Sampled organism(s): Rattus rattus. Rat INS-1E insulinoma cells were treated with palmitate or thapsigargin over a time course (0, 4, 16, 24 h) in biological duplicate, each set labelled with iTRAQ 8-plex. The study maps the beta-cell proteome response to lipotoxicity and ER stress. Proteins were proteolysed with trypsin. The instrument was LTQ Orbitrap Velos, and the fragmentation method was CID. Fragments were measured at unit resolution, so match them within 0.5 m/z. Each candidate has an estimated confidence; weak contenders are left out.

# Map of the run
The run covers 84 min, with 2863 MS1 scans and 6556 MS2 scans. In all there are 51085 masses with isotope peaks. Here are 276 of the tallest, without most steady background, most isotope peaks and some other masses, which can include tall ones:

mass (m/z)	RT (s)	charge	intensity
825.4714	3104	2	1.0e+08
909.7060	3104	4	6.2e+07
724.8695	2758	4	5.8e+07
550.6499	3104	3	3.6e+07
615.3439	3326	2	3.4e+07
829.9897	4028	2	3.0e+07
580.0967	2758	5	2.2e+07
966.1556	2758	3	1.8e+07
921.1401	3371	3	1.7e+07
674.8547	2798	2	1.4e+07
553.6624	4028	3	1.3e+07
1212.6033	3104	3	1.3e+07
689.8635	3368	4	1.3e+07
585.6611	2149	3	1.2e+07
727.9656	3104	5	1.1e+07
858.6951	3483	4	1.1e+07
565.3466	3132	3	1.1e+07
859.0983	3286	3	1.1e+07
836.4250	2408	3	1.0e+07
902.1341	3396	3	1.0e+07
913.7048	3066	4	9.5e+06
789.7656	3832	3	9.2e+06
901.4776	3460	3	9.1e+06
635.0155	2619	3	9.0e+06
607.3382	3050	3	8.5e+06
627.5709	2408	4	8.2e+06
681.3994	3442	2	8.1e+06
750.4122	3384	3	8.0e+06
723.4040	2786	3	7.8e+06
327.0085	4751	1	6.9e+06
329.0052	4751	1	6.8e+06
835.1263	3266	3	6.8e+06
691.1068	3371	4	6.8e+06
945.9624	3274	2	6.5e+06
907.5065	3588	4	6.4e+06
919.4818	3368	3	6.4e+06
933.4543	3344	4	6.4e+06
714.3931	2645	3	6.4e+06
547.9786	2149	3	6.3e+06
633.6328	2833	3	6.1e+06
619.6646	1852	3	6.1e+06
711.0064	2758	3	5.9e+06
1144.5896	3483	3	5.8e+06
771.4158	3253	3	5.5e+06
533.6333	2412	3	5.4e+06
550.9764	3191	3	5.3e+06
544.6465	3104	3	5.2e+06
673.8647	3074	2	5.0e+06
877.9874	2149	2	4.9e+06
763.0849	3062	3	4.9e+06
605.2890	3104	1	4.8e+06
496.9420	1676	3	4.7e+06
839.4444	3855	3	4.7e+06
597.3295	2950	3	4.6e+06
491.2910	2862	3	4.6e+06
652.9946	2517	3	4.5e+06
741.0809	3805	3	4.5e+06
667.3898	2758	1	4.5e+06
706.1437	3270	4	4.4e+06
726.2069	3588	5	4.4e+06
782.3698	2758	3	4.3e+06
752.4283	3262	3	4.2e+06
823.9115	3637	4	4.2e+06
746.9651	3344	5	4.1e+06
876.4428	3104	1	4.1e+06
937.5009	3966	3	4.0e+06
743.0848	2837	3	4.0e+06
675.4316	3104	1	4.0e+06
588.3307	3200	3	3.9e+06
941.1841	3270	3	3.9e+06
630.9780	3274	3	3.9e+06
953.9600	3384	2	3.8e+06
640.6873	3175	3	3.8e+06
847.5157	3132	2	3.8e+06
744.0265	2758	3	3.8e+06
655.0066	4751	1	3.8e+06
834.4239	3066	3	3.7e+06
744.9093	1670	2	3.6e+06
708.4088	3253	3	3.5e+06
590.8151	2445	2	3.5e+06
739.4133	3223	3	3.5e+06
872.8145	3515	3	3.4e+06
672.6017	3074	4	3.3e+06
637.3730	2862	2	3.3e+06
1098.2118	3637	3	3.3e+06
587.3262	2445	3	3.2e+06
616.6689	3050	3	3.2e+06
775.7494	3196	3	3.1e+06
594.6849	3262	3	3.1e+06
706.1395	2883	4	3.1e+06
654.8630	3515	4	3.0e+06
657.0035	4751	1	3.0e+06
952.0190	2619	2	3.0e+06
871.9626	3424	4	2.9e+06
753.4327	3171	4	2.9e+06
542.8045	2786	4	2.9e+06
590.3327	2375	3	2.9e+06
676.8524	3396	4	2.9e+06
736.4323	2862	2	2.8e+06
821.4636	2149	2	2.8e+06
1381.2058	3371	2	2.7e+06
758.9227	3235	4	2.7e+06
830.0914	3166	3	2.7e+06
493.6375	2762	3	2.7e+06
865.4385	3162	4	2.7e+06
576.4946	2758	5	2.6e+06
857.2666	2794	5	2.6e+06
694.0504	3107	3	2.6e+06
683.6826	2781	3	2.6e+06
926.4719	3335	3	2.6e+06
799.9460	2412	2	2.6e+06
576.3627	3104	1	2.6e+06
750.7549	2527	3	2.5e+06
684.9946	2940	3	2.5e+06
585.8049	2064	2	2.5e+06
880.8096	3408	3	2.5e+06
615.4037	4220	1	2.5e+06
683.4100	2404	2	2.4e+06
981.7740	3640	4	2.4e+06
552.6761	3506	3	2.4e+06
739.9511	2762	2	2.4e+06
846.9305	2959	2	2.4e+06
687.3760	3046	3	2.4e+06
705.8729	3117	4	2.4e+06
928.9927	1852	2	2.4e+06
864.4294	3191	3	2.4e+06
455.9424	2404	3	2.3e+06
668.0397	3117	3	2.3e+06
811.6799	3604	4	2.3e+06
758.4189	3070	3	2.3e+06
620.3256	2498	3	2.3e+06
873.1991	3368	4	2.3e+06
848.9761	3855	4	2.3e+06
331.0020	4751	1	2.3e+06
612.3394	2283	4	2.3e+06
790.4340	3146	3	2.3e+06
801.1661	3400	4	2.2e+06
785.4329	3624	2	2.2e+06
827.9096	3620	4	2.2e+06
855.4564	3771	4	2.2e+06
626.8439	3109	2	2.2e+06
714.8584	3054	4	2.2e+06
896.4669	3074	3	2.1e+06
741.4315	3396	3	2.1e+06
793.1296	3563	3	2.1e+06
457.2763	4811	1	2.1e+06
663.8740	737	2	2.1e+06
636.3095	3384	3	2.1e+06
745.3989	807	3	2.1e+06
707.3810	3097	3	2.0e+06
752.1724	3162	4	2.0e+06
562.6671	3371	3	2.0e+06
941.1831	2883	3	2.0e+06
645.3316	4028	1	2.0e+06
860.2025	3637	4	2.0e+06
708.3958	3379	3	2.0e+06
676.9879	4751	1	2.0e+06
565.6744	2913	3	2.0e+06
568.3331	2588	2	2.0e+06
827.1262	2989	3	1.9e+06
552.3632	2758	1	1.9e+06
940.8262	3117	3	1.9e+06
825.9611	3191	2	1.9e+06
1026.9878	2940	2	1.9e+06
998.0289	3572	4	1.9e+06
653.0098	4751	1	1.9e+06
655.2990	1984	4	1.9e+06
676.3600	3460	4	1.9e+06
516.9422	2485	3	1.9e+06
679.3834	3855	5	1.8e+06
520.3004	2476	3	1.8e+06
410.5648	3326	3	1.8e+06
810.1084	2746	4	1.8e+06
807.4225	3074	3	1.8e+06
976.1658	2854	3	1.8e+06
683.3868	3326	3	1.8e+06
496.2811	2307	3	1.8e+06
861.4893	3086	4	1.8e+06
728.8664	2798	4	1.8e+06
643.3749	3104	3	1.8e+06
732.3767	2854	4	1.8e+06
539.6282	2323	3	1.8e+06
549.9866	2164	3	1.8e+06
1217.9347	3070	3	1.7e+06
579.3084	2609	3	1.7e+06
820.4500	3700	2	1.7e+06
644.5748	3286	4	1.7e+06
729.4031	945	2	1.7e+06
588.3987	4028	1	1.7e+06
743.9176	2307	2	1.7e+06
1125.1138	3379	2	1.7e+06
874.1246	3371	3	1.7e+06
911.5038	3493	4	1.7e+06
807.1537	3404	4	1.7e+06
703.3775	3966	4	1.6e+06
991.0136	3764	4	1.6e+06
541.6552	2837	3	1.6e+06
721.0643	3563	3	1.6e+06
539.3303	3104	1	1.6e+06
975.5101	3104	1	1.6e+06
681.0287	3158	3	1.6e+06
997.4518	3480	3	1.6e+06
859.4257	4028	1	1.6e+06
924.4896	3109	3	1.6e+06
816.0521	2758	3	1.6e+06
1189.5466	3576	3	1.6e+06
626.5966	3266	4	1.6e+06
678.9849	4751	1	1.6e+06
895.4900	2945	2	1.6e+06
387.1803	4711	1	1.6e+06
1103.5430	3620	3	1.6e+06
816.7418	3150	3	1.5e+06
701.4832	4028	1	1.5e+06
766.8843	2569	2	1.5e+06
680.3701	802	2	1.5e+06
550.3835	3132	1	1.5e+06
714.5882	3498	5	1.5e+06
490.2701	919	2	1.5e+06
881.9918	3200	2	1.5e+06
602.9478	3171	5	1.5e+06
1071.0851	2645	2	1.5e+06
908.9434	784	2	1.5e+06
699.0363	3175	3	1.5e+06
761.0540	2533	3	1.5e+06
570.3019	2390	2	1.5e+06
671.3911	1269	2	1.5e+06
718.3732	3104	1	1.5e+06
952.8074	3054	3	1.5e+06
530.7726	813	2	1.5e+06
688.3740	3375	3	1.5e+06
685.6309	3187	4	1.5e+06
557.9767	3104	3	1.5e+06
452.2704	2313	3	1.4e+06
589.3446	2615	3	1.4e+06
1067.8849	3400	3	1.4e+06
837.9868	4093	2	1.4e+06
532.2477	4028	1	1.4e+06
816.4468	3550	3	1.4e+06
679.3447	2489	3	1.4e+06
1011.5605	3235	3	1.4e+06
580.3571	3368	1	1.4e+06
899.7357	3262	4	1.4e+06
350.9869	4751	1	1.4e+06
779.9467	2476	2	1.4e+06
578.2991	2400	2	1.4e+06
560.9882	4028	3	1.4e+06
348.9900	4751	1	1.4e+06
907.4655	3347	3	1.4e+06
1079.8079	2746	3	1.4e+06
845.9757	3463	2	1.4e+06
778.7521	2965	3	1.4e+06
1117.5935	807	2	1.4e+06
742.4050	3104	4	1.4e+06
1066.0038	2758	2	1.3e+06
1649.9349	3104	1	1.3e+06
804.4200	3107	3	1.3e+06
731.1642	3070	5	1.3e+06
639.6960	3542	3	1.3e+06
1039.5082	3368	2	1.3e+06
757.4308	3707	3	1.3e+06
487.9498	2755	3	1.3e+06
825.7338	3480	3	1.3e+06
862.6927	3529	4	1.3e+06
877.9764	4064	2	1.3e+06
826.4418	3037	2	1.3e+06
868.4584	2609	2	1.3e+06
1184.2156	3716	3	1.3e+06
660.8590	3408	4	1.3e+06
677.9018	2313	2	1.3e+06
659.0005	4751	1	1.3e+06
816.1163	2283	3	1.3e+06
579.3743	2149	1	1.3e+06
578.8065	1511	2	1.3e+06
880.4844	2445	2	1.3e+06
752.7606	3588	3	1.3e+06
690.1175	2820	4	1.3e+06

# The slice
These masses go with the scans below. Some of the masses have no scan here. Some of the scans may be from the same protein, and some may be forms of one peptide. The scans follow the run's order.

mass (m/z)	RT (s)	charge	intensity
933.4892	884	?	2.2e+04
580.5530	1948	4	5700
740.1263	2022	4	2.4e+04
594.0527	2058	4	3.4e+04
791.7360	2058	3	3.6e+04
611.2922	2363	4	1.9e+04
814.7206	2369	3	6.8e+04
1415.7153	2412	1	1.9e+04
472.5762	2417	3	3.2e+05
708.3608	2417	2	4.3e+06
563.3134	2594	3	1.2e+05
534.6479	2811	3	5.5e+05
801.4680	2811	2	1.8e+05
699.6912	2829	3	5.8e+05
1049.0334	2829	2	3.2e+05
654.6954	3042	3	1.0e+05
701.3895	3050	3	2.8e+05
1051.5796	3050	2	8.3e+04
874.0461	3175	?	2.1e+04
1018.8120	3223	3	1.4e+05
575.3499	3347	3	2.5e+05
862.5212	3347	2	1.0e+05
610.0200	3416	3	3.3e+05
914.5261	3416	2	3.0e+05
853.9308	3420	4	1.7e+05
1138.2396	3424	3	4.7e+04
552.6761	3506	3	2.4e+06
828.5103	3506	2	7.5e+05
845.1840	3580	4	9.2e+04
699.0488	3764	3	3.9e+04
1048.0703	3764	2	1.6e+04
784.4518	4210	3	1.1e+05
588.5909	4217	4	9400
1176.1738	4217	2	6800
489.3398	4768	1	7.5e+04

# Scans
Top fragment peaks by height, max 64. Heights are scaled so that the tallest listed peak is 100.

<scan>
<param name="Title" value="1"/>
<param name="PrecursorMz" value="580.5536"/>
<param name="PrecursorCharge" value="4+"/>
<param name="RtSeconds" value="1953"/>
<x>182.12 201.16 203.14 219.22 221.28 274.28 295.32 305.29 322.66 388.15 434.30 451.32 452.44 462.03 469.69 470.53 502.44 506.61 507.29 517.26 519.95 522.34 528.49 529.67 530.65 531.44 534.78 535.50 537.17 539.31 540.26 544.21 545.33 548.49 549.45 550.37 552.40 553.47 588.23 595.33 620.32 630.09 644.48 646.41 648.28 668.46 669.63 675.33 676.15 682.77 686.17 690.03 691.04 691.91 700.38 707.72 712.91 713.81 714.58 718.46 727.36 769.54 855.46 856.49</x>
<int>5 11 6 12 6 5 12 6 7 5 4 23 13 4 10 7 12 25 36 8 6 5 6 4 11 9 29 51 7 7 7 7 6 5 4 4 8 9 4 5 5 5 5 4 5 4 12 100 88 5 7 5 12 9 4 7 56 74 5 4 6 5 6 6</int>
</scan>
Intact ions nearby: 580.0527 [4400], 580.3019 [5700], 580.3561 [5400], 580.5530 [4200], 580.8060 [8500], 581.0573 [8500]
Peak assignments: nothing assigned
Hits: no reliable match

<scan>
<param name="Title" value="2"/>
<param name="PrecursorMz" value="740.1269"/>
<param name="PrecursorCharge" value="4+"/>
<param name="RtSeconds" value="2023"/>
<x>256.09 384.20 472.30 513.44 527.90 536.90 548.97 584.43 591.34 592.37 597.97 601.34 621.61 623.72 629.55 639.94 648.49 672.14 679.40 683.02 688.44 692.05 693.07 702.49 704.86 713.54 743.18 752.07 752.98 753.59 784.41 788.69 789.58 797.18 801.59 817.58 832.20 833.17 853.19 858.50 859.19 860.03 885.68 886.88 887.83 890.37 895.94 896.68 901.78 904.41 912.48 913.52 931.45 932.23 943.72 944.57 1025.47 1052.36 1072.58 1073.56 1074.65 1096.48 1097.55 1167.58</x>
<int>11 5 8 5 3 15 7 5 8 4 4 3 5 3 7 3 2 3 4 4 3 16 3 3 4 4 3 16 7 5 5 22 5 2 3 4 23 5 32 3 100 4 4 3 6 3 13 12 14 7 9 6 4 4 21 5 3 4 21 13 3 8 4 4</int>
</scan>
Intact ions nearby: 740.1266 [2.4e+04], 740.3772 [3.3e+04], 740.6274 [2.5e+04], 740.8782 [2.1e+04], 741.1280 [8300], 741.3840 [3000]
Peak assignments: 472.30 y4, 688.44 y6 +TD, 904.41 y8 +SE, 1072.58 y10 +PA, 536.90 y10^2, 788.69 y12^2 +AK(itraq8), 832.20 y13^2 +S, 895.94 y14^2 +Q, 931.45 y15^2 +A, 859.19 y22^3, 901.78 y23^3 +Q, 256.09 b3 +(ac)-AAA, 384.20 b4 +Q, 1025.47 b10, 1096.48 b11 +A, 1167.58 b12 +A, 692.05 b14^2 +QS, 943.72 b16^2 +AK(itraq8), 1073.56 y10 isotope, 1097.55 b11 isotope
Hits: {"(ac)-AAAQPESRDGAAQSAK(itraq8)PASETDPLSR": 0.99}
From: E3 ubiquitin-protein ligase RNF114 (Rnf114, Q6J2U6, Rattus norvegicus)

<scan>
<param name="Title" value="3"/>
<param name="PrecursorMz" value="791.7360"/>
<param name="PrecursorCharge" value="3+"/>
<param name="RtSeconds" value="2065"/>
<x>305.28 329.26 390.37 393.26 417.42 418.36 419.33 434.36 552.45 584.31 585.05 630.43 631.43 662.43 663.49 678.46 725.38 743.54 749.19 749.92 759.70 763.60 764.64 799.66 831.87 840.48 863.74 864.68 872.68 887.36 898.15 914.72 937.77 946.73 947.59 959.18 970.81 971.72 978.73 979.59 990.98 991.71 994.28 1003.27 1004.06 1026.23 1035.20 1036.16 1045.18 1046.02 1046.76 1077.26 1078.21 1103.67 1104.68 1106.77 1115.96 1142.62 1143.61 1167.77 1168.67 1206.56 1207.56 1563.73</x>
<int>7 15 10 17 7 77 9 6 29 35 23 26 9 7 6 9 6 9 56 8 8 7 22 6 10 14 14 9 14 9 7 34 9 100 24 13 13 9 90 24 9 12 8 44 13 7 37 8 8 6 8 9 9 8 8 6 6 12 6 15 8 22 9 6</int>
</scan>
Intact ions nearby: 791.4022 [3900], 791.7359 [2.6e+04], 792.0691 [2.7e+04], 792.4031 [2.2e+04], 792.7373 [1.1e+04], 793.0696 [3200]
Peak assignments: 393.26 y3 +M(ox)AR, 678.46 y6 +GLD, 1167.77 y8 +GK(itraq8), 584.31 y8^2, 872.68 y13^2, 978.73 y15^2 +PD, 418.36 b1 +(itraq8)-L, 630.43 b3 +PD, 1206.56 b8, 990.98 b13^2, 799.66 y12-H2O^2, 390.37 a1, 419.33 b1 isotope, 631.43 b3 isotope, 1168.67 y8 isotope, 1207.56 b8 isotope
Hits: {"(itraq8)-LPDQEM(ox)GDGK(itraq8)GLDM(ox)AR": 0.90}
From: Brefeldin A-inhibited guanine nucleotide-exchange protein 2 (Arfgef2, Q7TSU1, Rattus norvegicus)

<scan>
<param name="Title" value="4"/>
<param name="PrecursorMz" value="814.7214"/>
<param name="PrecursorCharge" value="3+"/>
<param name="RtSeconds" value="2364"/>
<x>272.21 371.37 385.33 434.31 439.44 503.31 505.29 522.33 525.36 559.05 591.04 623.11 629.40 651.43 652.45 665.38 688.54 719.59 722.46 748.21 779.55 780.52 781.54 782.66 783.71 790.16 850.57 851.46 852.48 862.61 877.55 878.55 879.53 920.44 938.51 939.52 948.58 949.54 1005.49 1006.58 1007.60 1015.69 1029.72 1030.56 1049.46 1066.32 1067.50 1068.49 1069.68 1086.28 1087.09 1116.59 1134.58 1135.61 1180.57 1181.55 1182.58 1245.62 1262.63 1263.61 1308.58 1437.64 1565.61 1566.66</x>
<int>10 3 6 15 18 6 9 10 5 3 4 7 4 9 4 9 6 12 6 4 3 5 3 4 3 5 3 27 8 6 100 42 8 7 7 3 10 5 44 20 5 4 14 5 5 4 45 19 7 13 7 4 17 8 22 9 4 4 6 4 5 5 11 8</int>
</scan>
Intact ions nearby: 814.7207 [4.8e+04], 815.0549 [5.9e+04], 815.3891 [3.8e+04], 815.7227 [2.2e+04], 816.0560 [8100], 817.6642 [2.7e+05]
Peak assignments: 272.21 y2 +PR, 385.33 y3 +L, 522.33 y4 +H, 651.43 y5 +E, 780.52 y6 +E, 877.55 y7 +P, 439.44 y7^2, 948.58 y8 +A, 503.31 y9^2 +G, 1262.63 y11 +QE, 688.54 y12^2 +L, 434.31 b1 +(itraq8)-E, 505.29 b2 +A, 665.38 b3 +C(cam), 722.46 b4 +G, 851.46 b5 +E, 938.51 b6 +S, 1067.50 b7 +E, 1180.57 b8 +L, 1308.58 b9 +Q, 1437.64 b10 +E, 719.59 b10^2, 1565.61 b12 +GA, 1029.72 b16^2, 1086.28 b17^2 +L, 1116.59 y10-H2O, 1245.62 y11-NH3, 920.44 b6-H2O, 1049.46 b7-H2O, 1134.58 y10 or b18^2, 652.45 y5 isotope, 781.54 y6 isotope, 852.48 b5 isotope, 878.55 y7 isotope, 939.52 b6 isotope, 949.54 y8 isotope, 1068.49 b7 isotope, 1181.55 b8 isotope, 1263.61 y11 isotope, 1566.66 b12 isotope
Hits: {"(itraq8)-EAC(cam)GESELQEGAPEEHLPR": 0.99}
From: DOP1 leucine zipper like protein B (Dop1b, A0ABK0LFK5, Rattus norvegicus)

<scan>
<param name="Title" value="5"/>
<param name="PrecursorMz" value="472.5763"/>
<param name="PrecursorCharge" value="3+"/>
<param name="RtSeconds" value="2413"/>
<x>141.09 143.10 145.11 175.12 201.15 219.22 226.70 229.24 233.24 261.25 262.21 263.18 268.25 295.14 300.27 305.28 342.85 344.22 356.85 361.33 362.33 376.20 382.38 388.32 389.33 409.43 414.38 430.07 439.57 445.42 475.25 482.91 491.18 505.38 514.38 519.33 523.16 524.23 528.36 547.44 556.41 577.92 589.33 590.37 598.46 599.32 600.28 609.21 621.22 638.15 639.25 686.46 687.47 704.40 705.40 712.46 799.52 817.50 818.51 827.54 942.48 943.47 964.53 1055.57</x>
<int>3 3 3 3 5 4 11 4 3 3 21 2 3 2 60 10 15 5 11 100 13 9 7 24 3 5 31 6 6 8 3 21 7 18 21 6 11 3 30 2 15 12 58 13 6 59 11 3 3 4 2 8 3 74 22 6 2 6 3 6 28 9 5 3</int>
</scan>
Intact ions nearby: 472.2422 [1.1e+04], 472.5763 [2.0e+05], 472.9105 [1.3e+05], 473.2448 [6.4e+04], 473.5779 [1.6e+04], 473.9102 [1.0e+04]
Peak assignments: 175.12 y1 +R, 262.21 y2 +S, 361.33 y3 +V, 589.33 y5 +DI, 295.14 y5^2, 704.40 y6 +D, 817.50 y7 +L, 409.43 y7^2, 964.53 y8 +M(ox), 482.91 y8^2, 226.70 b1^2 +(itraq8)-M(ox), 599.32 b2 +M(ox), 300.27 b2^2, 712.46 b3 +L, 356.85 b3^2, 827.54 b4 +D, 414.38 b4^2, 942.48 b5 +D, 1055.57 b6 +I, 528.36 b6^2, 577.92 b7^2 +V, 519.33 b6-H2O^2, 362.33 y3 isotope, 590.37 y5 isotope, 600.28 b2 isotope, 705.40 y6 isotope, 818.51 y7 isotope, 943.47 b5 isotope
Hits: {"(itraq8)-M(ox)M(ox)LDDIVSR": 0.99}
From: Far upstream element-binding protein 2 (Khsrp, Q99PF5, Rattus norvegicus)

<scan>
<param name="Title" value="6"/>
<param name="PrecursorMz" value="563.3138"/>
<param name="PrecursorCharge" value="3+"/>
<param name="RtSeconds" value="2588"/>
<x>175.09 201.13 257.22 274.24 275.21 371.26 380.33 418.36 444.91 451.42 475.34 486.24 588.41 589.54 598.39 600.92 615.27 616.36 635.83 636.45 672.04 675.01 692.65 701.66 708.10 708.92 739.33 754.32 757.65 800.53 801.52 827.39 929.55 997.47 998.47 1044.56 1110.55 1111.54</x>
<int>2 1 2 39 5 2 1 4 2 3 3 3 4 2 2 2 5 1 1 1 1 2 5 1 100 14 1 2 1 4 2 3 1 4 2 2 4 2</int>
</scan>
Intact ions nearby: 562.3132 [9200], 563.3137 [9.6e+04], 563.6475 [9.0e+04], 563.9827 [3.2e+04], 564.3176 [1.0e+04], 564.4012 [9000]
Peak assignments: 175.09 y1 +R, 274.24 y2 +V, 444.91 y7^2, 418.36 b1 +(itraq8)-L, 475.34 b2 +G, 588.41 b3 +L, 800.53 b5 +PD, 929.55 b6 +E, 1044.56 b7 +D, 708.10 b10^2 +RVD, 589.54 b3 isotope, 801.52 b5 isotope
Hits: {"(itraq8)-LGLPDEDRVDVR": 0.99}
From: Chloride channel CLIC-like protein 1 (Clcc1, Q9WU61, Rattus norvegicus)

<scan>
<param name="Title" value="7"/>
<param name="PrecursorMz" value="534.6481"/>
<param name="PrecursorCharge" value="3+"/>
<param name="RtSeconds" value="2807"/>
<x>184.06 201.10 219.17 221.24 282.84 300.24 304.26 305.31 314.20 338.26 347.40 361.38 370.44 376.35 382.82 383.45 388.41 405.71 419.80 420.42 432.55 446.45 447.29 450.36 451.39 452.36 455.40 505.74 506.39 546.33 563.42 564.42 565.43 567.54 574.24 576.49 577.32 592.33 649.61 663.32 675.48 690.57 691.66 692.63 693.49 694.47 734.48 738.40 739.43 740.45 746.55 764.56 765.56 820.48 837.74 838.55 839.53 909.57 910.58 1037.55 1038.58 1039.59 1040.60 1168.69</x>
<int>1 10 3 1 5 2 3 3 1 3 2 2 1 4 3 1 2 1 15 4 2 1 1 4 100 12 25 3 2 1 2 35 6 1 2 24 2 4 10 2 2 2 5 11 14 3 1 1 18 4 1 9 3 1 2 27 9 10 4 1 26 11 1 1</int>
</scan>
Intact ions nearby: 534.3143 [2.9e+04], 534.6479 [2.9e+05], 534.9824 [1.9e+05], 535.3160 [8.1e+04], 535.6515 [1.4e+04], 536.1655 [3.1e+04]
Peak assignments: 451.39 y1 +K(itraq8), 564.42 y2 +L, 282.84 y2^2, 693.49 y3 +E, 764.56 y4 +A, 382.82 y4^2, 505.74 y6^2 +FV, 376.35 b1 +(itraq8)-A, 592.33 b3 +N(deam)T, 739.43 b4 +F, 838.55 b5 +V, 419.80 b5^2, 909.57 b6 +A, 455.40 b6^2, 1038.58 b7 +E, 576.49 b8^2 +L, 675.48 y3-H2O, 361.38 b4-H2O^2, 452.36 y1 isotope, 565.43 y2 isotope, 694.47 y3 isotope, 740.45 b4 isotope, 765.56 y4 isotope, 839.53 b5 isotope, 910.58 b6 isotope, 1039.59 b7 isotope
Hits: {"(itraq8)-AN(deam)TFVAELK(itraq8)": 0.95}
From: Malate dehydrogenase, mitochondrial (Mdh2, P04636, Rattus norvegicus)

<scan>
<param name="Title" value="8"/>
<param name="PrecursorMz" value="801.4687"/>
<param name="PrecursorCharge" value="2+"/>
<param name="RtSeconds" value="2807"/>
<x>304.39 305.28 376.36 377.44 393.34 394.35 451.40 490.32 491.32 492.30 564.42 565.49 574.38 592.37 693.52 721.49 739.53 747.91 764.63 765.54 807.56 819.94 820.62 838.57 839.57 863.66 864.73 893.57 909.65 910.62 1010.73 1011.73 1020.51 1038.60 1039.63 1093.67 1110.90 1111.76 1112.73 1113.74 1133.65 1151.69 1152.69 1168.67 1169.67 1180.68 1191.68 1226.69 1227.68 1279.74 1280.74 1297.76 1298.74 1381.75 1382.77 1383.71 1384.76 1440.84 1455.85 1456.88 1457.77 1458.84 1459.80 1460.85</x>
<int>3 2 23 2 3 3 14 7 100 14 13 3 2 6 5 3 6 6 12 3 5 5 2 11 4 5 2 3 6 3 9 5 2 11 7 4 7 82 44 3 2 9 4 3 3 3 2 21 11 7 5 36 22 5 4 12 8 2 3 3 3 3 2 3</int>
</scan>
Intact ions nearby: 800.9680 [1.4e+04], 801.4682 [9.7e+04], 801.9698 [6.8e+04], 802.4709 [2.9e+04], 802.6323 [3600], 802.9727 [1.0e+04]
The same neutral mass as scan 7, in a different charge state and at about the same time. Shared peaks include scan 7's b3, b4, b5, b6, b7, y1, y3 and y4.
Peak assignments: 451.40 y1 +K(itraq8), 693.52 y3 +EL, 764.63 y4 +A, 863.66 y5 +V, 1010.73 y6 +F, 1111.76 y7 +T, 1226.69 y8 +N(deam), 376.36 b1 +(itraq8)-A, 491.32 b2 +N(deam), 592.37 b3 +T, 739.53 b4 +F, 838.57 b5 +V, 909.65 b6 +A, 1038.60 b7 +E, 1151.69 b8 +L, 1093.67 y7-H2O, 574.38 b3-H2O, 721.49 b4-H2O, 820.62 b5-H2O, 1020.51 b7-H2O, 1133.65 b8-H2O, 564.42 a3 or y2, 377.44 b1 isotope, 492.30 b2 isotope, 765.54 y4 isotope, 839.57 b5 isotope, 864.73 y5 isotope, 910.62 b6 isotope, 1011.73 y6 isotope, 1039.63 b7 isotope, 1112.73 y7 isotope, 1152.69 b8 isotope, 1227.68 y8 isotope
Hits: {"(itraq8)-AN(deam)TFVAELK(itraq8)": 0.99}
From: Malate dehydrogenase, mitochondrial (Mdh2, P04636, Rattus norvegicus)

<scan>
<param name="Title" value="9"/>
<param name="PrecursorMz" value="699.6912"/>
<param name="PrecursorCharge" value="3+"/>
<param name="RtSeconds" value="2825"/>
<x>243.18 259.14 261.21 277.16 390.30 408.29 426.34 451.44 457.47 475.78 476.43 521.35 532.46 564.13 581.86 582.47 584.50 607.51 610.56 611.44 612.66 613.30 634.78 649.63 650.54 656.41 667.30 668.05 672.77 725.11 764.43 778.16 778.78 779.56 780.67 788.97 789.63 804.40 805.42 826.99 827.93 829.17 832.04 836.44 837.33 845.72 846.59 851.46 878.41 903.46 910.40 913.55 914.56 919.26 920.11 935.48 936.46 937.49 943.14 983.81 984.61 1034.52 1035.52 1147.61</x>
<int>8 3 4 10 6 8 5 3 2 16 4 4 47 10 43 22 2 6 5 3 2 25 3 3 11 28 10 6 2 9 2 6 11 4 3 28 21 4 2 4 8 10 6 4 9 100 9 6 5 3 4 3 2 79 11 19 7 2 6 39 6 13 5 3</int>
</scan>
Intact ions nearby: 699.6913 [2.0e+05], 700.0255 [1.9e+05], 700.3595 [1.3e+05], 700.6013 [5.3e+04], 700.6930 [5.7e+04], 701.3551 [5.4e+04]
Peak assignments: 261.21 y2 +EI, 408.29 y3 +M(ox), 521.35 y4 +L, 764.43 y6 +DQ, 878.41 y7 +N, 935.48 y8 +G, 1034.52 y9 +V, 1147.61 y10 +I, 851.46 b4, 426.34 b4^2, 475.78 b5^2 +V, 532.46 b6^2 +I, 581.86 b7^2 +V, 610.56 b8^2 +G, 667.30 b9^2 +N, 725.11 b10^2 +D, 788.97 b11^2 +Q, 845.72 b12^2 +L, 919.26 b13^2 +M(ox), 983.81 b14^2 +E, 243.18 y2-H2O, 936.46 y8 isotope, 1035.52 y9 isotope
Hits: {"(itraq8)-RM(ox)NEVIVGNDQLM(ox)EI": 0.99}
From: Translation initiation factor eIF2B subunit gamma (Eif2b3, P70541, Rattus norvegicus)

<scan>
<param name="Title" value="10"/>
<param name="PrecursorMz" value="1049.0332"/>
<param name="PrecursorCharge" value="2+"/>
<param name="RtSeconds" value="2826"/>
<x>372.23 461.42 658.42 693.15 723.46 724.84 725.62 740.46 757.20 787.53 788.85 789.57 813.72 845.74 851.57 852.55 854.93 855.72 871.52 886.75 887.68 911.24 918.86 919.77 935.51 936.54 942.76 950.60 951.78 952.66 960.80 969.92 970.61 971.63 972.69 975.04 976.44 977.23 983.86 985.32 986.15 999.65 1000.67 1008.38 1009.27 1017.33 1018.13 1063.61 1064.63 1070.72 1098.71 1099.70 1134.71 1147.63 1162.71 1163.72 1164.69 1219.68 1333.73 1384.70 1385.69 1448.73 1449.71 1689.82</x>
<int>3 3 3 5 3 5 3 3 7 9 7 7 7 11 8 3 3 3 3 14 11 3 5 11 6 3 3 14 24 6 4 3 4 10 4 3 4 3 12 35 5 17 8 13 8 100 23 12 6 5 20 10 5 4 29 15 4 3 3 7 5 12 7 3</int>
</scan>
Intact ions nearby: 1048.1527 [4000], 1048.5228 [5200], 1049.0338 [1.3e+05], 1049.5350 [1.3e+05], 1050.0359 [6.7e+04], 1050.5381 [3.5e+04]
The same neutral mass as scan 9, in a different charge state and at about the same time. Shared peaks include scan 9's b4, b12^2, b14^2, y8 and y10.
Peak assignments: 935.51 y8, 1147.63 y10 +IV, 461.42 b1 +(itraq8)-R, 851.57 b4 +M(ox)NE, 950.60 b5 +V, 1063.61 b6 +I, 1162.71 b7 +V, 1219.68 b8 +G, 1333.73 b9 +N, 1448.73 b10 +D, 1689.82 b12 +QL, 845.74 b12^2, 983.86 b14^2 +M(ox)E, 1017.33 y9-NH3, 1134.71 a7, 852.55 b4 isotope, 936.54 y8 isotope, 1018.13 y9-NH3 isotope, 1064.63 b6 isotope, 1163.72 b7 isotope, 1449.71 b10 isotope
Hits: {"(itraq8)-RM(ox)NEVIVGNDQLM(ox)EI": 0.99}
From: Translation initiation factor eIF2B subunit gamma (Eif2b3, P70541, Rattus norvegicus)

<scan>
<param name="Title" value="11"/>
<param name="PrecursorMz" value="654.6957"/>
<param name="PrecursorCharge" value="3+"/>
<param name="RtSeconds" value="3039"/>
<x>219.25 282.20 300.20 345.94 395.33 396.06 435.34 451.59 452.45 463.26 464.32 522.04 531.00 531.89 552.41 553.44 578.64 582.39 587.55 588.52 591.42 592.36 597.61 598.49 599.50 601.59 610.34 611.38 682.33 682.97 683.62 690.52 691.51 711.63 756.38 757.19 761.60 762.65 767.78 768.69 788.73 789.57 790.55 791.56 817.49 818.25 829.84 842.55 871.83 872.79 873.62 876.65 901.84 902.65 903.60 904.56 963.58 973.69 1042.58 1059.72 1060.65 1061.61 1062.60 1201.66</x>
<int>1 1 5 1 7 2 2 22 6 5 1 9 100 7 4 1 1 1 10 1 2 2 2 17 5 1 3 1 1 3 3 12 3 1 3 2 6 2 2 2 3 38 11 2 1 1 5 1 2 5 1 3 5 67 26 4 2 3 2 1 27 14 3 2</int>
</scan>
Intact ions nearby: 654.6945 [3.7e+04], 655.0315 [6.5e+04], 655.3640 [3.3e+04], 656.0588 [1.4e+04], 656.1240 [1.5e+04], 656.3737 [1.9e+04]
Peak assignments: 598.49 y2 +FK(itraq8), 761.60 y3 +Y, 876.65 y4 +D, 963.58 y5 +S, 1060.65 y6 +P, 531.00 y6^2, 587.55 y7^2 +I, 591.42 b3 +(itraq8)-NGD, 690.52 b4 +V, 789.57 b5 +V, 902.65 b6 +I, 682.97 b10^2, 522.04 y6-H2O^2, 451.59 y1 or b6^2, 599.50 y2 isotope, 691.51 b4 isotope, 762.65 y3 isotope, 790.55 b5 isotope, 903.60 b6 isotope, 1061.61 y6 isotope
Hits: {"(itraq8)-NGDVVIPSDYFK(itraq8)": 0.99}
From: Neogenin (Neo1, P97603, Rattus norvegicus)

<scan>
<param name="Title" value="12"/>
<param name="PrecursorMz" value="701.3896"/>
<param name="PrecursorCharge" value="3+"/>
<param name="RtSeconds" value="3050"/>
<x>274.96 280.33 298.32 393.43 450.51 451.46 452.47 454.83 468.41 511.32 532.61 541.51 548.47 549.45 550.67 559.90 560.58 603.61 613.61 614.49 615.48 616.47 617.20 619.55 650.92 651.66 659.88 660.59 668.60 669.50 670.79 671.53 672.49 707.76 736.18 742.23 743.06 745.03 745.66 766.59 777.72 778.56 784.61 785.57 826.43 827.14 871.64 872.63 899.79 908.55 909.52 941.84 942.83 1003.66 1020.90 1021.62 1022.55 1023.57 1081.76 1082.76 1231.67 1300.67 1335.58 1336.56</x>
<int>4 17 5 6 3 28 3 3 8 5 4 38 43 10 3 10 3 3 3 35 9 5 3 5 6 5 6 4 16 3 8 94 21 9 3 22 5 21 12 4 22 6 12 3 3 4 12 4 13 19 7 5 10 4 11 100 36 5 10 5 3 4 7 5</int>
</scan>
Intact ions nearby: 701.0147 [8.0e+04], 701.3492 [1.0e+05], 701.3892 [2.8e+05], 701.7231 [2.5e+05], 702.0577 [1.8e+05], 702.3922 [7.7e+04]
Peak assignments: 451.46 y1 +K(itraq8), 614.49 y2 +Y, 671.53 y3 +G, 784.61 y4 +L, 871.64 y5 +S, 1081.76 y7 +PL, 541.51 y7^2, 908.55 b7, 454.83 b7^2, 1021.62 b8 +L, 511.32 b8^2, 559.90 b9^2 +P, 1231.67 b10 +L, 659.88 b11^2 +S, 745.03 b13^2 +LG, 766.59 y4-H2O, 1003.66 b8-H2O, 650.92 b11-H2O^2, 707.76 b12-H2O^2, 452.47 y1 isotope, 615.48 y2 isotope, 672.49 y3 isotope, 785.57 y4 isotope, 872.63 y5 isotope, 909.52 b7 isotope, 1022.55 b8 isotope, 1082.76 y7 isotope
Hits: {"(itraq8)-STGDGDALPLSLGYK(itraq8)": 0.99}
From: Diphosphomevalonate decarboxylase (Mvd, Q62967, Rattus norvegicus)

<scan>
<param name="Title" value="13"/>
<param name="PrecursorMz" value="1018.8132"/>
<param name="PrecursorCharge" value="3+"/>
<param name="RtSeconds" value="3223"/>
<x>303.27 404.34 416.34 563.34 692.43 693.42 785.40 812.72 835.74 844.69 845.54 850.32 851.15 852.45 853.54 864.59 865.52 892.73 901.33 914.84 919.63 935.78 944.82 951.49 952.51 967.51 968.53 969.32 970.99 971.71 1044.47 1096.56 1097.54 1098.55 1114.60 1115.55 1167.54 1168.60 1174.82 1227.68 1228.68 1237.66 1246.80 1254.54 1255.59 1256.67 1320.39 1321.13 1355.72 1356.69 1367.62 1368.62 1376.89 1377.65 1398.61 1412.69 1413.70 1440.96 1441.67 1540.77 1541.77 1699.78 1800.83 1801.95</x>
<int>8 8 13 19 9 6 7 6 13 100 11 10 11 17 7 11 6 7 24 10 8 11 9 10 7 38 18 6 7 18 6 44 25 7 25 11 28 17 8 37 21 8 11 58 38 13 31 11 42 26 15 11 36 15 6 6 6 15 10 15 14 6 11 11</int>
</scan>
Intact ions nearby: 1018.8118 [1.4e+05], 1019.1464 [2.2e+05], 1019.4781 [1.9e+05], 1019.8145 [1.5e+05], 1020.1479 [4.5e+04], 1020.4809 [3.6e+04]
Peak assignments: 303.27 y2 +QR, 416.34 y3 +I, 563.34 y4 +F, 692.43 y5 +E, 852.45 y6 +C(cam), 967.51 y7 +D, 1167.54 y9 +AE, 1254.54 y10 +S, 1367.62 y11 +I, 1699.78 y14 +GQM(ox), 850.32 y14^2, 914.84 y15^2 +Q, 404.34 b1 +(itraq8)-V, 864.59 b4 +NW(diox)Q, 951.49 b5 +S, 1114.60 b6 +Y, 1227.68 b7 +L, 1355.72 b8 +Q, 1412.69 b9 +G, 1540.77 b10 +Q, 844.69 b11^2 +M(ox), 1800.83 b12 +I, 901.33 b12^2, 944.82 b13^2 +S, 1246.80 b18^2, 1320.39 b19^2 +F, 1376.89 b20^2 +I, 1440.96 b21^2 +Q, 935.78 b13-H2O^2, 853.54 y6 isotope, 865.52 b4 isotope, 952.51 b5 isotope, 968.53 y7 isotope, 1115.55 b6 isotope, 1168.60 y9 isotope, 1228.68 b7 isotope, 1255.59 y10 isotope, 1356.69 b8 isotope, 1368.62 y11 isotope, 1413.70 b9 isotope, 1541.77 b10 isotope, 1801.95 b12 isotope
Hits: {"(itraq8)-VNW(diox)QSYLQGQM(ox)ISAEDC(cam)EFIQR": 0.85, "anything else": 0.15}
From: V-type proton ATPase subunit H (Atp6v1h, A0A8I5ZWI2, Rattus norvegicus)

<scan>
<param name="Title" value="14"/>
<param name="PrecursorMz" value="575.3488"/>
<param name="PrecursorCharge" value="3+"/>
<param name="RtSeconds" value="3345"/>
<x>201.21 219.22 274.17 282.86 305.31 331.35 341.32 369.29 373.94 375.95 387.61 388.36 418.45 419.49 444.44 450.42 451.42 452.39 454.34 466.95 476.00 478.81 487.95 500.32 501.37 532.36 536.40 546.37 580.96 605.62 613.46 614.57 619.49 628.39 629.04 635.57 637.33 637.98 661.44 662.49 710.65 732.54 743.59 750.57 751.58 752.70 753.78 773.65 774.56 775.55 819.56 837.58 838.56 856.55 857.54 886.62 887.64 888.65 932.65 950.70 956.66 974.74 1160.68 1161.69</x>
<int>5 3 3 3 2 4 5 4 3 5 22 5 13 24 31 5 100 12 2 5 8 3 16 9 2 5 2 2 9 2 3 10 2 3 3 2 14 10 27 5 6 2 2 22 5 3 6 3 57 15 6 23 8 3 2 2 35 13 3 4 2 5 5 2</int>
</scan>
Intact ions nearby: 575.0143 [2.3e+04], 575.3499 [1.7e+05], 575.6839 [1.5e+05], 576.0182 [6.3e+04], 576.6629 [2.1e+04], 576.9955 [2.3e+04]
Peak assignments: 451.42 y1 +K(itraq8), 282.86 y2^2 +L, 635.57 y3 +A, 750.57 y4 +N(deam), 375.95 y4^2, 837.58 y5 +S, 419.49 y5^2, 950.70 y6 +L, 476.00 y6^2, 418.45 b1 +(itraq8)-I, 661.44 b3 +NE, 774.56 b4 +I, 887.64 b5 +L, 444.44 b5^2, 974.74 b6 +S, 487.95 b6^2, 1160.68 b8 +N(deam)A, 580.96 b8^2, 637.33 b9^2 +L, 732.54 y4-H2O, 819.56 y5-H2O, 932.65 y6-H2O, 956.66 b6-H2O, 536.40 b7-H2O^2, 452.39 y1 isotope, 662.49 b3 isotope, 751.58 y4 isotope, 775.55 b4 isotope, 838.56 y5 isotope, 888.65 b5 isotope, 1161.69 b8 isotope
Hits: {"(itraq8)-INEILSN(deam)ALK(itraq8)": 0.98}
From: Heterogeneous nuclear ribonucleoprotein M (Hnrnpm, Q62826, Rattus norvegicus)

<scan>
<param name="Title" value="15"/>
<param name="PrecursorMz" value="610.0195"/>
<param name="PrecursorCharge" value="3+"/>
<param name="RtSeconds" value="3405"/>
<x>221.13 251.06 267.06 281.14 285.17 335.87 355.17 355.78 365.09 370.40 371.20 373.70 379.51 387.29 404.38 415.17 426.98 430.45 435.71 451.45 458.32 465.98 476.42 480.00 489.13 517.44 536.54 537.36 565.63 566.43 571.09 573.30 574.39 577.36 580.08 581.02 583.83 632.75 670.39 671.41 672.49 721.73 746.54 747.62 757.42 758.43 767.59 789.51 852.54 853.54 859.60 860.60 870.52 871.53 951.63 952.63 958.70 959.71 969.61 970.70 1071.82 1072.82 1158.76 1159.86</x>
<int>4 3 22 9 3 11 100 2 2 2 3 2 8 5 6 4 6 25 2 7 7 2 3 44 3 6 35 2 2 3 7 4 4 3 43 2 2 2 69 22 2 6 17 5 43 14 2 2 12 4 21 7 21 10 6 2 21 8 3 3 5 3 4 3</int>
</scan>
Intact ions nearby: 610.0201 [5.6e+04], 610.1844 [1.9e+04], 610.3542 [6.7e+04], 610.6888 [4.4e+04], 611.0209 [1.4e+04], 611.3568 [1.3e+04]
Peak assignments: 387.29 y3 +PDR, 458.32 y4 +A, 573.30 y5 +D, 670.39 y6 +P, 335.87 y6^2, 757.42 y7 +S, 379.51 y7^2, 870.52 y8 +L, 969.61 y9 +V, 404.38 b1 +(itraq8)-V, 517.44 b2 +L, 746.54 b4 +TQ, 859.60 b5 +L, 430.45 b5^2, 958.70 b6 +V, 480.00 b6^2, 1071.82 b7 +L, 536.54 b7^2, 1158.76 b8 +S, 580.08 b8^2, 852.54 y8-H2O, 671.41 y6 isotope, 747.62 b4 isotope, 758.43 y7 isotope, 853.54 y8-H2O isotope, 860.60 b5 isotope, 871.53 y8 isotope, 959.71 b6 isotope, 1072.82 b7 isotope, 1159.86 b8 isotope
Hits: {"(itraq8)-VLTQLVLSPDAPDR": 0.99}
From: RNA polymerase II subunit A C-terminal domain phosphatase (Ctdp1, A0A0G2K0J7, Rattus norvegicus)

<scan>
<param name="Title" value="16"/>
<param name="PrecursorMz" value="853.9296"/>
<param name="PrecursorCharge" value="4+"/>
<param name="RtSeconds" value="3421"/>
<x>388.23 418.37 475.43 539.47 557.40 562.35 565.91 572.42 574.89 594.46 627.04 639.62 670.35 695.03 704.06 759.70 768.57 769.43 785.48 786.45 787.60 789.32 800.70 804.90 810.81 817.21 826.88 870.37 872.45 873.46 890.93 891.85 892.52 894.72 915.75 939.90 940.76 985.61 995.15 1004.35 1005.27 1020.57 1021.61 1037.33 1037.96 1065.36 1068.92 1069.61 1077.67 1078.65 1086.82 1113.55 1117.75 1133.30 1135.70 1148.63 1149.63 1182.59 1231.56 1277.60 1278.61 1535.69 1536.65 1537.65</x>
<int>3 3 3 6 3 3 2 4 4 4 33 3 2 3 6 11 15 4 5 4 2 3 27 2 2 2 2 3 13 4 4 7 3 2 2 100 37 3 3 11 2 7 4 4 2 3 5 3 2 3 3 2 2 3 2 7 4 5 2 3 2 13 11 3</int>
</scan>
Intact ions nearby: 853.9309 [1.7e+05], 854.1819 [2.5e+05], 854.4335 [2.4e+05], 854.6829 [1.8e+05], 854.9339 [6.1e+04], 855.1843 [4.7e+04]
Peak assignments: 1078.65 y9, 939.90 y17^2, 627.04 y17^3, 1004.35 y18^2 +E, 1133.30 y20^2 +EE, 892.52 b9, 1020.57 b10 +Q, 1077.67 b11 +G, 1148.63 b12 +A, 1277.60 b13 +E, 1535.69 b15 +EE, 768.57 b15^2, 1021.61 b10 isotope, 1149.63 b12 isotope, 1278.61 b13 isotope, 1536.65 b15 isotope
Hits: {"(itraq8)-GGGSGGGGTQGAEEEPPPPLQAVLVADSFDRR": 0.90}
From: Translation initiation factor eIF2B subunit epsilon (Eif2b5, Q64350, Rattus norvegicus)

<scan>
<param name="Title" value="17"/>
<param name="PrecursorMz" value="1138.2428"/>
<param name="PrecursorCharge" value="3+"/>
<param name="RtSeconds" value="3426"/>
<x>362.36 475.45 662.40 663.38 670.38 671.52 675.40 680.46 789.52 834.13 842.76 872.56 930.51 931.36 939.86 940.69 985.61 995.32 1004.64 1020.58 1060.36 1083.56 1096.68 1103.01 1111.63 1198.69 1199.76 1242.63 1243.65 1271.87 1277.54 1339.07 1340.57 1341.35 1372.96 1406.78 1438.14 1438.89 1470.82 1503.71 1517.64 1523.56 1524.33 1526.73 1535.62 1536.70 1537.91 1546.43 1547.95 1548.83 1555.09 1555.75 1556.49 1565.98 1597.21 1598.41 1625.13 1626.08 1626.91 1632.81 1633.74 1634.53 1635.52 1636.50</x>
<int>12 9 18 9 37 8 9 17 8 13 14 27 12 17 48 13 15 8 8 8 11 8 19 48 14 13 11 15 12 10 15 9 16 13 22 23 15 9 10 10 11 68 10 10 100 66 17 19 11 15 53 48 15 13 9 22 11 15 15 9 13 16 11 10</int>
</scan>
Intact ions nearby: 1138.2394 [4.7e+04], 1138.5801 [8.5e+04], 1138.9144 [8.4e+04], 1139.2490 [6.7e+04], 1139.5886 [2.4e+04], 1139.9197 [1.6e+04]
The same neutral mass as scan 16, at another charge and at about the same time. Shared peaks include scan 16's b10, b13, b15 and y17^2.
Peak assignments: 680.46 y5, 842.76 y15^2, 939.86 y17^2 +PP, 1340.57 y25^2, 1526.73 y31^2, 362.36 b1 +(itraq8)-G, 1020.58 b10, 1277.54 b13 +GAE, 1406.78 b14 +E, 1535.62 b15 +E, 1632.81 b16 +P, 662.40 y5-H2O, 663.38 y5-H2O isotope, 1536.70 b15 isotope
Hits: {"(itraq8)-GGGSGGGGTQGAEEEPPPPLQAVLVADSFDRR": 0.90}
From: Translation initiation factor eIF2B subunit epsilon (Eif2b5, Q64350, Rattus norvegicus)

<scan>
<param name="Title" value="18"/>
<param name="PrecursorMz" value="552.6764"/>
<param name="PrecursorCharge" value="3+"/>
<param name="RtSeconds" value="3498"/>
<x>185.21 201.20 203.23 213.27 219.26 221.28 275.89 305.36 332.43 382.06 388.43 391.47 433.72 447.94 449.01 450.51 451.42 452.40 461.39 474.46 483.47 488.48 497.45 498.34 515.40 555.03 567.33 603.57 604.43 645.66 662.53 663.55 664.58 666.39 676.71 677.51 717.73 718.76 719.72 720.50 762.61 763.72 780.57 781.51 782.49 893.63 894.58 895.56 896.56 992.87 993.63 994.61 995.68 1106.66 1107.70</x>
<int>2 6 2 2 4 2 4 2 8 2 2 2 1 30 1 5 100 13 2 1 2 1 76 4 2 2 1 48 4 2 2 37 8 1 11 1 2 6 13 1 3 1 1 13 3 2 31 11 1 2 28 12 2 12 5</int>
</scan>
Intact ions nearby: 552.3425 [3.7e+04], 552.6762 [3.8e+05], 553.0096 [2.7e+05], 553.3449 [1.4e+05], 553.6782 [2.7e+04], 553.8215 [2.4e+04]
Peak assignments: 451.42 y1 +K(itraq8), 275.89 y2^2 +V, 663.55 y3 +L, 332.43 y3^2, 762.61 y4 +V, 567.33 b2 +(itraq8)-DF, 781.51 b4 +VD, 894.58 b5 +L, 447.94 b5^2, 993.63 b6 +V, 497.45 b6^2, 1106.66 b7 +L, 603.57 b8^2 +V, 452.40 y1 isotope, 664.58 y3 isotope, 763.72 y4 isotope, 782.49 b4 isotope, 895.56 b5 isotope, 994.61 b6 isotope, 1107.70 b7 isotope
Hits: {"(itraq8)-DFVDLVLVK(itraq8)": 0.99}
From: StAR-related lipid transfer domain containing 5 (Stard5, A0ABK0LUE0, Rattus norvegicus)

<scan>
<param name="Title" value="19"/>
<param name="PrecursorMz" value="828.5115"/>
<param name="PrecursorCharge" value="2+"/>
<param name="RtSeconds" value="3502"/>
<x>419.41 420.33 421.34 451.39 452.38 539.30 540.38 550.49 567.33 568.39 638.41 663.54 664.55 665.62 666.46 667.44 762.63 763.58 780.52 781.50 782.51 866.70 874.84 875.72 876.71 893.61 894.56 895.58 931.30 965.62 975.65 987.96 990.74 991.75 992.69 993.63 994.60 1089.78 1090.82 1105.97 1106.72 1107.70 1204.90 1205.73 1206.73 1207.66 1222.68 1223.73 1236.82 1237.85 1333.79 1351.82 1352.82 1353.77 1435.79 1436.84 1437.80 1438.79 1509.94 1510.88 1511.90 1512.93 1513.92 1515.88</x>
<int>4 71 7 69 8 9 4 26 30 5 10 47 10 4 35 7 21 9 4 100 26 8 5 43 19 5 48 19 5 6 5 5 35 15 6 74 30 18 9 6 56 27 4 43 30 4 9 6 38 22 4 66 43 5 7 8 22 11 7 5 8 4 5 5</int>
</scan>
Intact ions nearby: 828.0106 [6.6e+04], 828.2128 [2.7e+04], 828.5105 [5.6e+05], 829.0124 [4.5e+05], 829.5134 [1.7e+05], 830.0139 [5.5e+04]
Same neutral mass as scan 18, in a different charge state and at about the same time. Recurring here: that scan's b2, b4, b5, b6, b7, y1, y3 and y4.
Peak assignments: 451.39 y1 +K(itraq8), 550.49 y2 +V, 663.54 y3 +L, 762.63 y4 +V, 875.72 y5 +L, 990.74 y6 +D, 1089.78 y7 +V, 1236.82 y8 +F, 420.33 b1 +(itraq8)-D, 567.33 b2 +F, 666.46 b3 +V, 781.50 b4 +D, 894.56 b5 +L, 993.63 b6 +V, 1106.72 b7 +L, 1205.73 b8 +V, 975.65 b6-H2O, 539.30 a2, 638.41 a3, 965.62 a6, 421.34 b1 isotope, 452.38 y1 isotope, 568.39 b2 isotope, 664.55 y3 isotope, 667.44 b3 isotope, 763.58 y4 isotope, 782.51 b4 isotope, 876.71 y5 isotope, 895.58 b5 isotope, 991.75 y6 isotope, 994.60 b6 isotope, 1090.82 y7 isotope, 1107.70 b7 isotope, 1206.73 b8 isotope, 1237.85 y8 isotope
Hits: {"(itraq8)-DFVDLVLVK(itraq8)": 0.99}
From: StAR-related lipid transfer domain containing 5 (Stard5, A0ABK0LUE0, Rattus norvegicus)

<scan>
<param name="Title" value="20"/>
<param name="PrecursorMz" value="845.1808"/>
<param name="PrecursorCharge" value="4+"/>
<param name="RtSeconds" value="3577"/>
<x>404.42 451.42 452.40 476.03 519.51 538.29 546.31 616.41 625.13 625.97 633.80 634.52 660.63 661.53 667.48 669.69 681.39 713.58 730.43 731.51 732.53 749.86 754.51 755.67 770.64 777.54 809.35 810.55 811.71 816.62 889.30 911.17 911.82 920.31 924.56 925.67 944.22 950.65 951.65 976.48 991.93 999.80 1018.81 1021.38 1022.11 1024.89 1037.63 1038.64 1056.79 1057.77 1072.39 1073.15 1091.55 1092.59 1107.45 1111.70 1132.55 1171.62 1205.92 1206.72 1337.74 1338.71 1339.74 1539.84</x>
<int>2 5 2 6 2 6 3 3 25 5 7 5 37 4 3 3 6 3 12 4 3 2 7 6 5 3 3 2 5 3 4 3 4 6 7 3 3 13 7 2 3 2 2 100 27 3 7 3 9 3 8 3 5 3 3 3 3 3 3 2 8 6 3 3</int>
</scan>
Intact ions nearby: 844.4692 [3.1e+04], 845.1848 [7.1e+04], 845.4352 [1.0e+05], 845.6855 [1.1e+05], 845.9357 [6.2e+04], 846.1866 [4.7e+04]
Peak assignments: 451.42 y1 +K(itraq8), 667.48 y3 +ES, 754.51 y4 +S, 950.65 y6 +PV, 1539.84 y11, 1021.38 y15^2, 1056.79 y16^2 +A, 777.54 b4, 924.56 b5 +F, 1037.63 b6 +L, 1337.74 b9 +QTA, 625.13 b8-H2O^2, 660.63 b9-H2O^2, 925.67 b5 isotope, 951.65 y6 isotope, 1038.64 b6 isotope
Hits: {"(itraq8)-QIC(cam)AFLQTAPEQFPSEEFPVSESK(itraq8)": 0.99}
From: HECT domain E3 ubiquitin protein ligase 4 (Hectd4, A0A8I5ZZM0, Rattus norvegicus)

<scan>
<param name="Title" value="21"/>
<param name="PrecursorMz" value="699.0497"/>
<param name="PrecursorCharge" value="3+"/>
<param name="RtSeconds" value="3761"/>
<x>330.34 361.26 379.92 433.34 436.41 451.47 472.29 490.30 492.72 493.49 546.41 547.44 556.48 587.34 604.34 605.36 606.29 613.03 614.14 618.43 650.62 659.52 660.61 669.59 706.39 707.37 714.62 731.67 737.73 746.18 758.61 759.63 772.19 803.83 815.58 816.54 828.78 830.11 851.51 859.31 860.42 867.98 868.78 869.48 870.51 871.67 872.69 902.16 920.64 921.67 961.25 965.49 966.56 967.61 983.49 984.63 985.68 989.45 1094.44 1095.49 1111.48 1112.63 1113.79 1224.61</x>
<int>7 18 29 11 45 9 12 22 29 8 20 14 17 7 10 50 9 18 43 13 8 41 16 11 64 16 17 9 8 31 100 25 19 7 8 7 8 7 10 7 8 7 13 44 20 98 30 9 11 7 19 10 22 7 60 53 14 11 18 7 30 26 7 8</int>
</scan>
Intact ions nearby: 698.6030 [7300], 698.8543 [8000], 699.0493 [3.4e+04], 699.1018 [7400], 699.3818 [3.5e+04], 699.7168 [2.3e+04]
Peak assignments: 361.26 y3 +GER, 490.30 y4 +E, 605.36 y5 +D, 706.39 y6 +T, 869.48 y7 +Y, 983.49 y8 +N, 1111.48 y9 +Q, 556.48 y9^2, 1224.61 y10 +L, 613.03 y10^2, 669.59 y11^2 +L, 433.34 b1 +(itraq8)-Q, 546.41 b2 +L, 659.52 b3 +L, 330.34 b3^2, 758.61 b4 +V, 871.67 b5 +L, 436.41 b5^2, 614.14 b8^2 +LQN, 746.18 b10^2 +YT, 803.83 b11^2 +D, 867.98 b12^2 +E, 961.25 b14^2 +GE, 472.29 y4-H2O, 587.34 y5-H2O, 965.49 y8-H2O, 606.29 y5 isotope, 660.61 b3 isotope, 707.37 y6 isotope, 759.63 b4 isotope, 870.51 y7 isotope, 872.69 b5 isotope, 1112.63 y9 isotope
Hits: {"(itraq8)-QLLVLLQNYTDEGER": 0.99}
From: Ribonuclease P/MRP protein subunit POP5 (Pop5, A6J1W1, Rattus norvegicus)

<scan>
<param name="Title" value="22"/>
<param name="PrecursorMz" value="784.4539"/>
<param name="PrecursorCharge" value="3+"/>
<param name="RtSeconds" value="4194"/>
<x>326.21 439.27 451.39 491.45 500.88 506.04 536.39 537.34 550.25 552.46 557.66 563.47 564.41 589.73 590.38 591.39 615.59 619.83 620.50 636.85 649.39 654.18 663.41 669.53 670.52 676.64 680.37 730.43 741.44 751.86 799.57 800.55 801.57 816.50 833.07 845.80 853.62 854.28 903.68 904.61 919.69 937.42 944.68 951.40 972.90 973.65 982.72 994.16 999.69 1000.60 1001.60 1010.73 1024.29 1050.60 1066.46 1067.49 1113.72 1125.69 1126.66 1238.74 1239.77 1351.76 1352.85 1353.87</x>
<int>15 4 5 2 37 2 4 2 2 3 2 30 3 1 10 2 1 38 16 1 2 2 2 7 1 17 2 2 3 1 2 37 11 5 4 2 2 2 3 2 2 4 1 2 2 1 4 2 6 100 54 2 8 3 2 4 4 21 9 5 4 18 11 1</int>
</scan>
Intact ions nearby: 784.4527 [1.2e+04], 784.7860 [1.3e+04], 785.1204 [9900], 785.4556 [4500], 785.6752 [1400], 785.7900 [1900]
Peak assignments: 451.39 y1 +K(itraq8), 816.50 y3 +FW(diox), 1000.60 y5 +PS, 500.88 y5^2, 1113.72 y6 +L, 590.38 b3 +(itraq8)-ADV, 800.55 b5 +PL, 1125.69 b8 +PLD, 563.47 b8^2, 1238.74 b9 +L, 619.83 b9^2, 1351.76 b10 +L, 676.64 b10^2, 591.39 b3 isotope, 801.57 b5 isotope, 1001.60 y5 isotope, 1126.66 b8 isotope, 1239.77 b9 isotope, 1352.85 b10 isotope
Hits: {"(itraq8)-ADVPLPLDLLPSFW(diox)K(itraq8)": 0.90}
From: HECT domain E3 ubiquitin protein ligase 4 (Hectd4, A0A8I5ZZM0, Rattus norvegicus)

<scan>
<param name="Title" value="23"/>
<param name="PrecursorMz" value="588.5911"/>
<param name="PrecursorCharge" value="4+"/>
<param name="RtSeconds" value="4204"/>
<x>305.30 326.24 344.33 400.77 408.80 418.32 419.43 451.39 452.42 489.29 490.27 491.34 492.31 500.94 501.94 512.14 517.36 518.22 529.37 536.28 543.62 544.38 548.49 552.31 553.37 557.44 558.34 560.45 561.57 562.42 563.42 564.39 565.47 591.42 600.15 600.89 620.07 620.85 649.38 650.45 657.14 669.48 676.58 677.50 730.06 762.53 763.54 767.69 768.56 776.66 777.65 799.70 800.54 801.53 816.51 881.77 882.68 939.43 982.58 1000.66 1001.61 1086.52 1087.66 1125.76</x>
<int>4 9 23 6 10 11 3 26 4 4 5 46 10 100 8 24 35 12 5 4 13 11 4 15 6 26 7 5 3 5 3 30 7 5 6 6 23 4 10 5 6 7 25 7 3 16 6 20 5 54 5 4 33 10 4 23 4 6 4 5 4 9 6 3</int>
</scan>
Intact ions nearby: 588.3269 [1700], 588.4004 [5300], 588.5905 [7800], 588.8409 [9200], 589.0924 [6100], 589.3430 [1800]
The same neutral mass as scan 22, in a different charge state and at about the same time. The peaks in common include scan 22's b5, b8, b9^2, b10^2, y1, y3, y5 and y5^2.
Peak assignments: 451.39 y1 +K(itraq8), 816.51 y3 +FW(diox), 408.80 y3^2, 1000.66 y5 +PS, 500.94 y5^2, 557.44 y6^2 +L, 776.66 y10^2, 881.77 y12^2 +PL, 491.34 b2 +(itraq8)-AD, 344.33 b4^2 +VP, 800.54 b5 +L, 1125.76 b8 +PLD, 620.07 b9^2 +L, 676.58 b10^2 +L, 767.69 y10-H2O^2, 562.42 a3, 492.31 b2 isotope, 801.53 b5 isotope
Hits: {"(itraq8)-ADVPLPLDLLPSFW(diox)K(itraq8)": 0.90}
From: HECT domain E3 ubiquitin protein ligase 4 (Hectd4, A0A8I5ZZM0, Rattus norvegicus)

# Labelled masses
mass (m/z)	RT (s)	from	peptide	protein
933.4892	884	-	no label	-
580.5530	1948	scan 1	no label	-
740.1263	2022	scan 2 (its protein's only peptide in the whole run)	(ac)-AAAQPESRDGAAQSAK(itraq8)PASETDPLSR	Rnf114 (rests on one peptide)
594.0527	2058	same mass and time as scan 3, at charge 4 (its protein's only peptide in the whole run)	(itraq8)-LPDQEM(ox)GDGK(itraq8)GLDM(ox)AR	Arfgef2 (rests on one peptide)
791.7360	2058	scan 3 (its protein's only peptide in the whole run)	(itraq8)-LPDQEM(ox)GDGK(itraq8)GLDM(ox)AR	Arfgef2 (rests on one peptide)
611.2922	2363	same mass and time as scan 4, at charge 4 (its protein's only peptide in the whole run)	(itraq8)-EAC(cam)GESELQEGAPEEHLPR	Dop1b (rests on one peptide)
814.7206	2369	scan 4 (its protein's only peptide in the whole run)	(itraq8)-EAC(cam)GESELQEGAPEEHLPR	Dop1b (rests on one peptide)
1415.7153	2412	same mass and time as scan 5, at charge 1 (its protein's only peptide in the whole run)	(itraq8)-M(ox)M(ox)LDDIVSR	Khsrp (rests on one peptide)
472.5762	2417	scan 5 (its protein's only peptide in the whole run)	(itraq8)-M(ox)M(ox)LDDIVSR	Khsrp (rests on one peptide)
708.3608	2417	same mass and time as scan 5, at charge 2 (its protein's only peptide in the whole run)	(itraq8)-M(ox)M(ox)LDDIVSR	Khsrp (rests on one peptide)
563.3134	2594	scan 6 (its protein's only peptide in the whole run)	(itraq8)-LGLPDEDRVDVR	Clcc1 (rests on one peptide)
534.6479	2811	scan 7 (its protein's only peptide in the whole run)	(itraq8)-AN(deam)TFVAELK(itraq8)	Mdh2 (rests on one peptide)
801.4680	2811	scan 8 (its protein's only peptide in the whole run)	(itraq8)-AN(deam)TFVAELK(itraq8)	Mdh2 (rests on one peptide)
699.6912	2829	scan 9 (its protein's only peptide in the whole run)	(itraq8)-RM(ox)NEVIVGNDQLM(ox)EI	Eif2b3 (rests on one peptide)
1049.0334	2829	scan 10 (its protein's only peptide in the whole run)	(itraq8)-RM(ox)NEVIVGNDQLM(ox)EI	Eif2b3 (rests on one peptide)
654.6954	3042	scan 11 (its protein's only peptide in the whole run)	(itraq8)-NGDVVIPSDYFK(itraq8)	Neo1 (rests on one peptide)
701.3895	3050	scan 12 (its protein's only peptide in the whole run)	(itraq8)-STGDGDALPLSLGYK(itraq8)	Mvd (rests on one peptide)
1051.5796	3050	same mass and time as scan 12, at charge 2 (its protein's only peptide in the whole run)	(itraq8)-STGDGDALPLSLGYK(itraq8)	Mvd (rests on one peptide)
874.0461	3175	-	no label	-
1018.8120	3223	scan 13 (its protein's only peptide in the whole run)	(itraq8)-VNW(diox)QSYLQGQM(ox)ISAEDC(cam)EFIQR	Atp6v1h (rests on one peptide)
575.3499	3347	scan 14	(itraq8)-INEILSN(deam)ALK(itraq8)	Hnrnpm
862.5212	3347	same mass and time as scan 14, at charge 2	(itraq8)-INEILSN(deam)ALK(itraq8)	Hnrnpm
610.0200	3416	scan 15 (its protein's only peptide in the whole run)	(itraq8)-VLTQLVLSPDAPDR	Ctdp1 (rests on one peptide)
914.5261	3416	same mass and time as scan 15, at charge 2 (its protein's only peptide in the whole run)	(itraq8)-VLTQLVLSPDAPDR	Ctdp1 (rests on one peptide)
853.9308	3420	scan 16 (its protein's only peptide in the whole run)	(itraq8)-GGGSGGGGTQGAEEEPPPPLQAVLVADSFDRR	Eif2b5 (rests on one peptide)
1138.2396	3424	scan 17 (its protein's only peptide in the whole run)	(itraq8)-GGGSGGGGTQGAEEEPPPPLQAVLVADSFDRR	Eif2b5 (rests on one peptide)
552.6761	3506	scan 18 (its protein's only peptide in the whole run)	(itraq8)-DFVDLVLVK(itraq8)	Stard5 (rests on one peptide)
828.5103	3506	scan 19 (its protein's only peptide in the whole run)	(itraq8)-DFVDLVLVK(itraq8)	Stard5 (rests on one peptide)
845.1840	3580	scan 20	(itraq8)-QIC(cam)AFLQTAPEQFPSEEFPVSESK(itraq8)	Hectd4
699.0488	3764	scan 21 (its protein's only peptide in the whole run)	(itraq8)-QLLVLLQNYTDEGER	Pop5 (rests on one peptide)
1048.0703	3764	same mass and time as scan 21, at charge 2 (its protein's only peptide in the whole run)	(itraq8)-QLLVLLQNYTDEGER	Pop5 (rests on one peptide)
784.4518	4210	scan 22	(itraq8)-ADVPLPLDLLPSFW(diox)K(itraq8)	Hectd4
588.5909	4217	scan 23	(itraq8)-ADVPLPLDLLPSFW(diox)K(itraq8)	Hectd4
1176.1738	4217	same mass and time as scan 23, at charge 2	(itraq8)-ADVPLPLDLLPSFW(diox)K(itraq8)	Hectd4
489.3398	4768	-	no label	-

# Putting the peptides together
- Scans 20, 22 and 23: 2 peptides of HECT domain E3 ubiquitin protein ligase 4 (Hectd4, A0A8I5ZZM0, Rattus norvegicus). These scans cover residues 3068-3091 and 4224-4238 of its 4506 residues.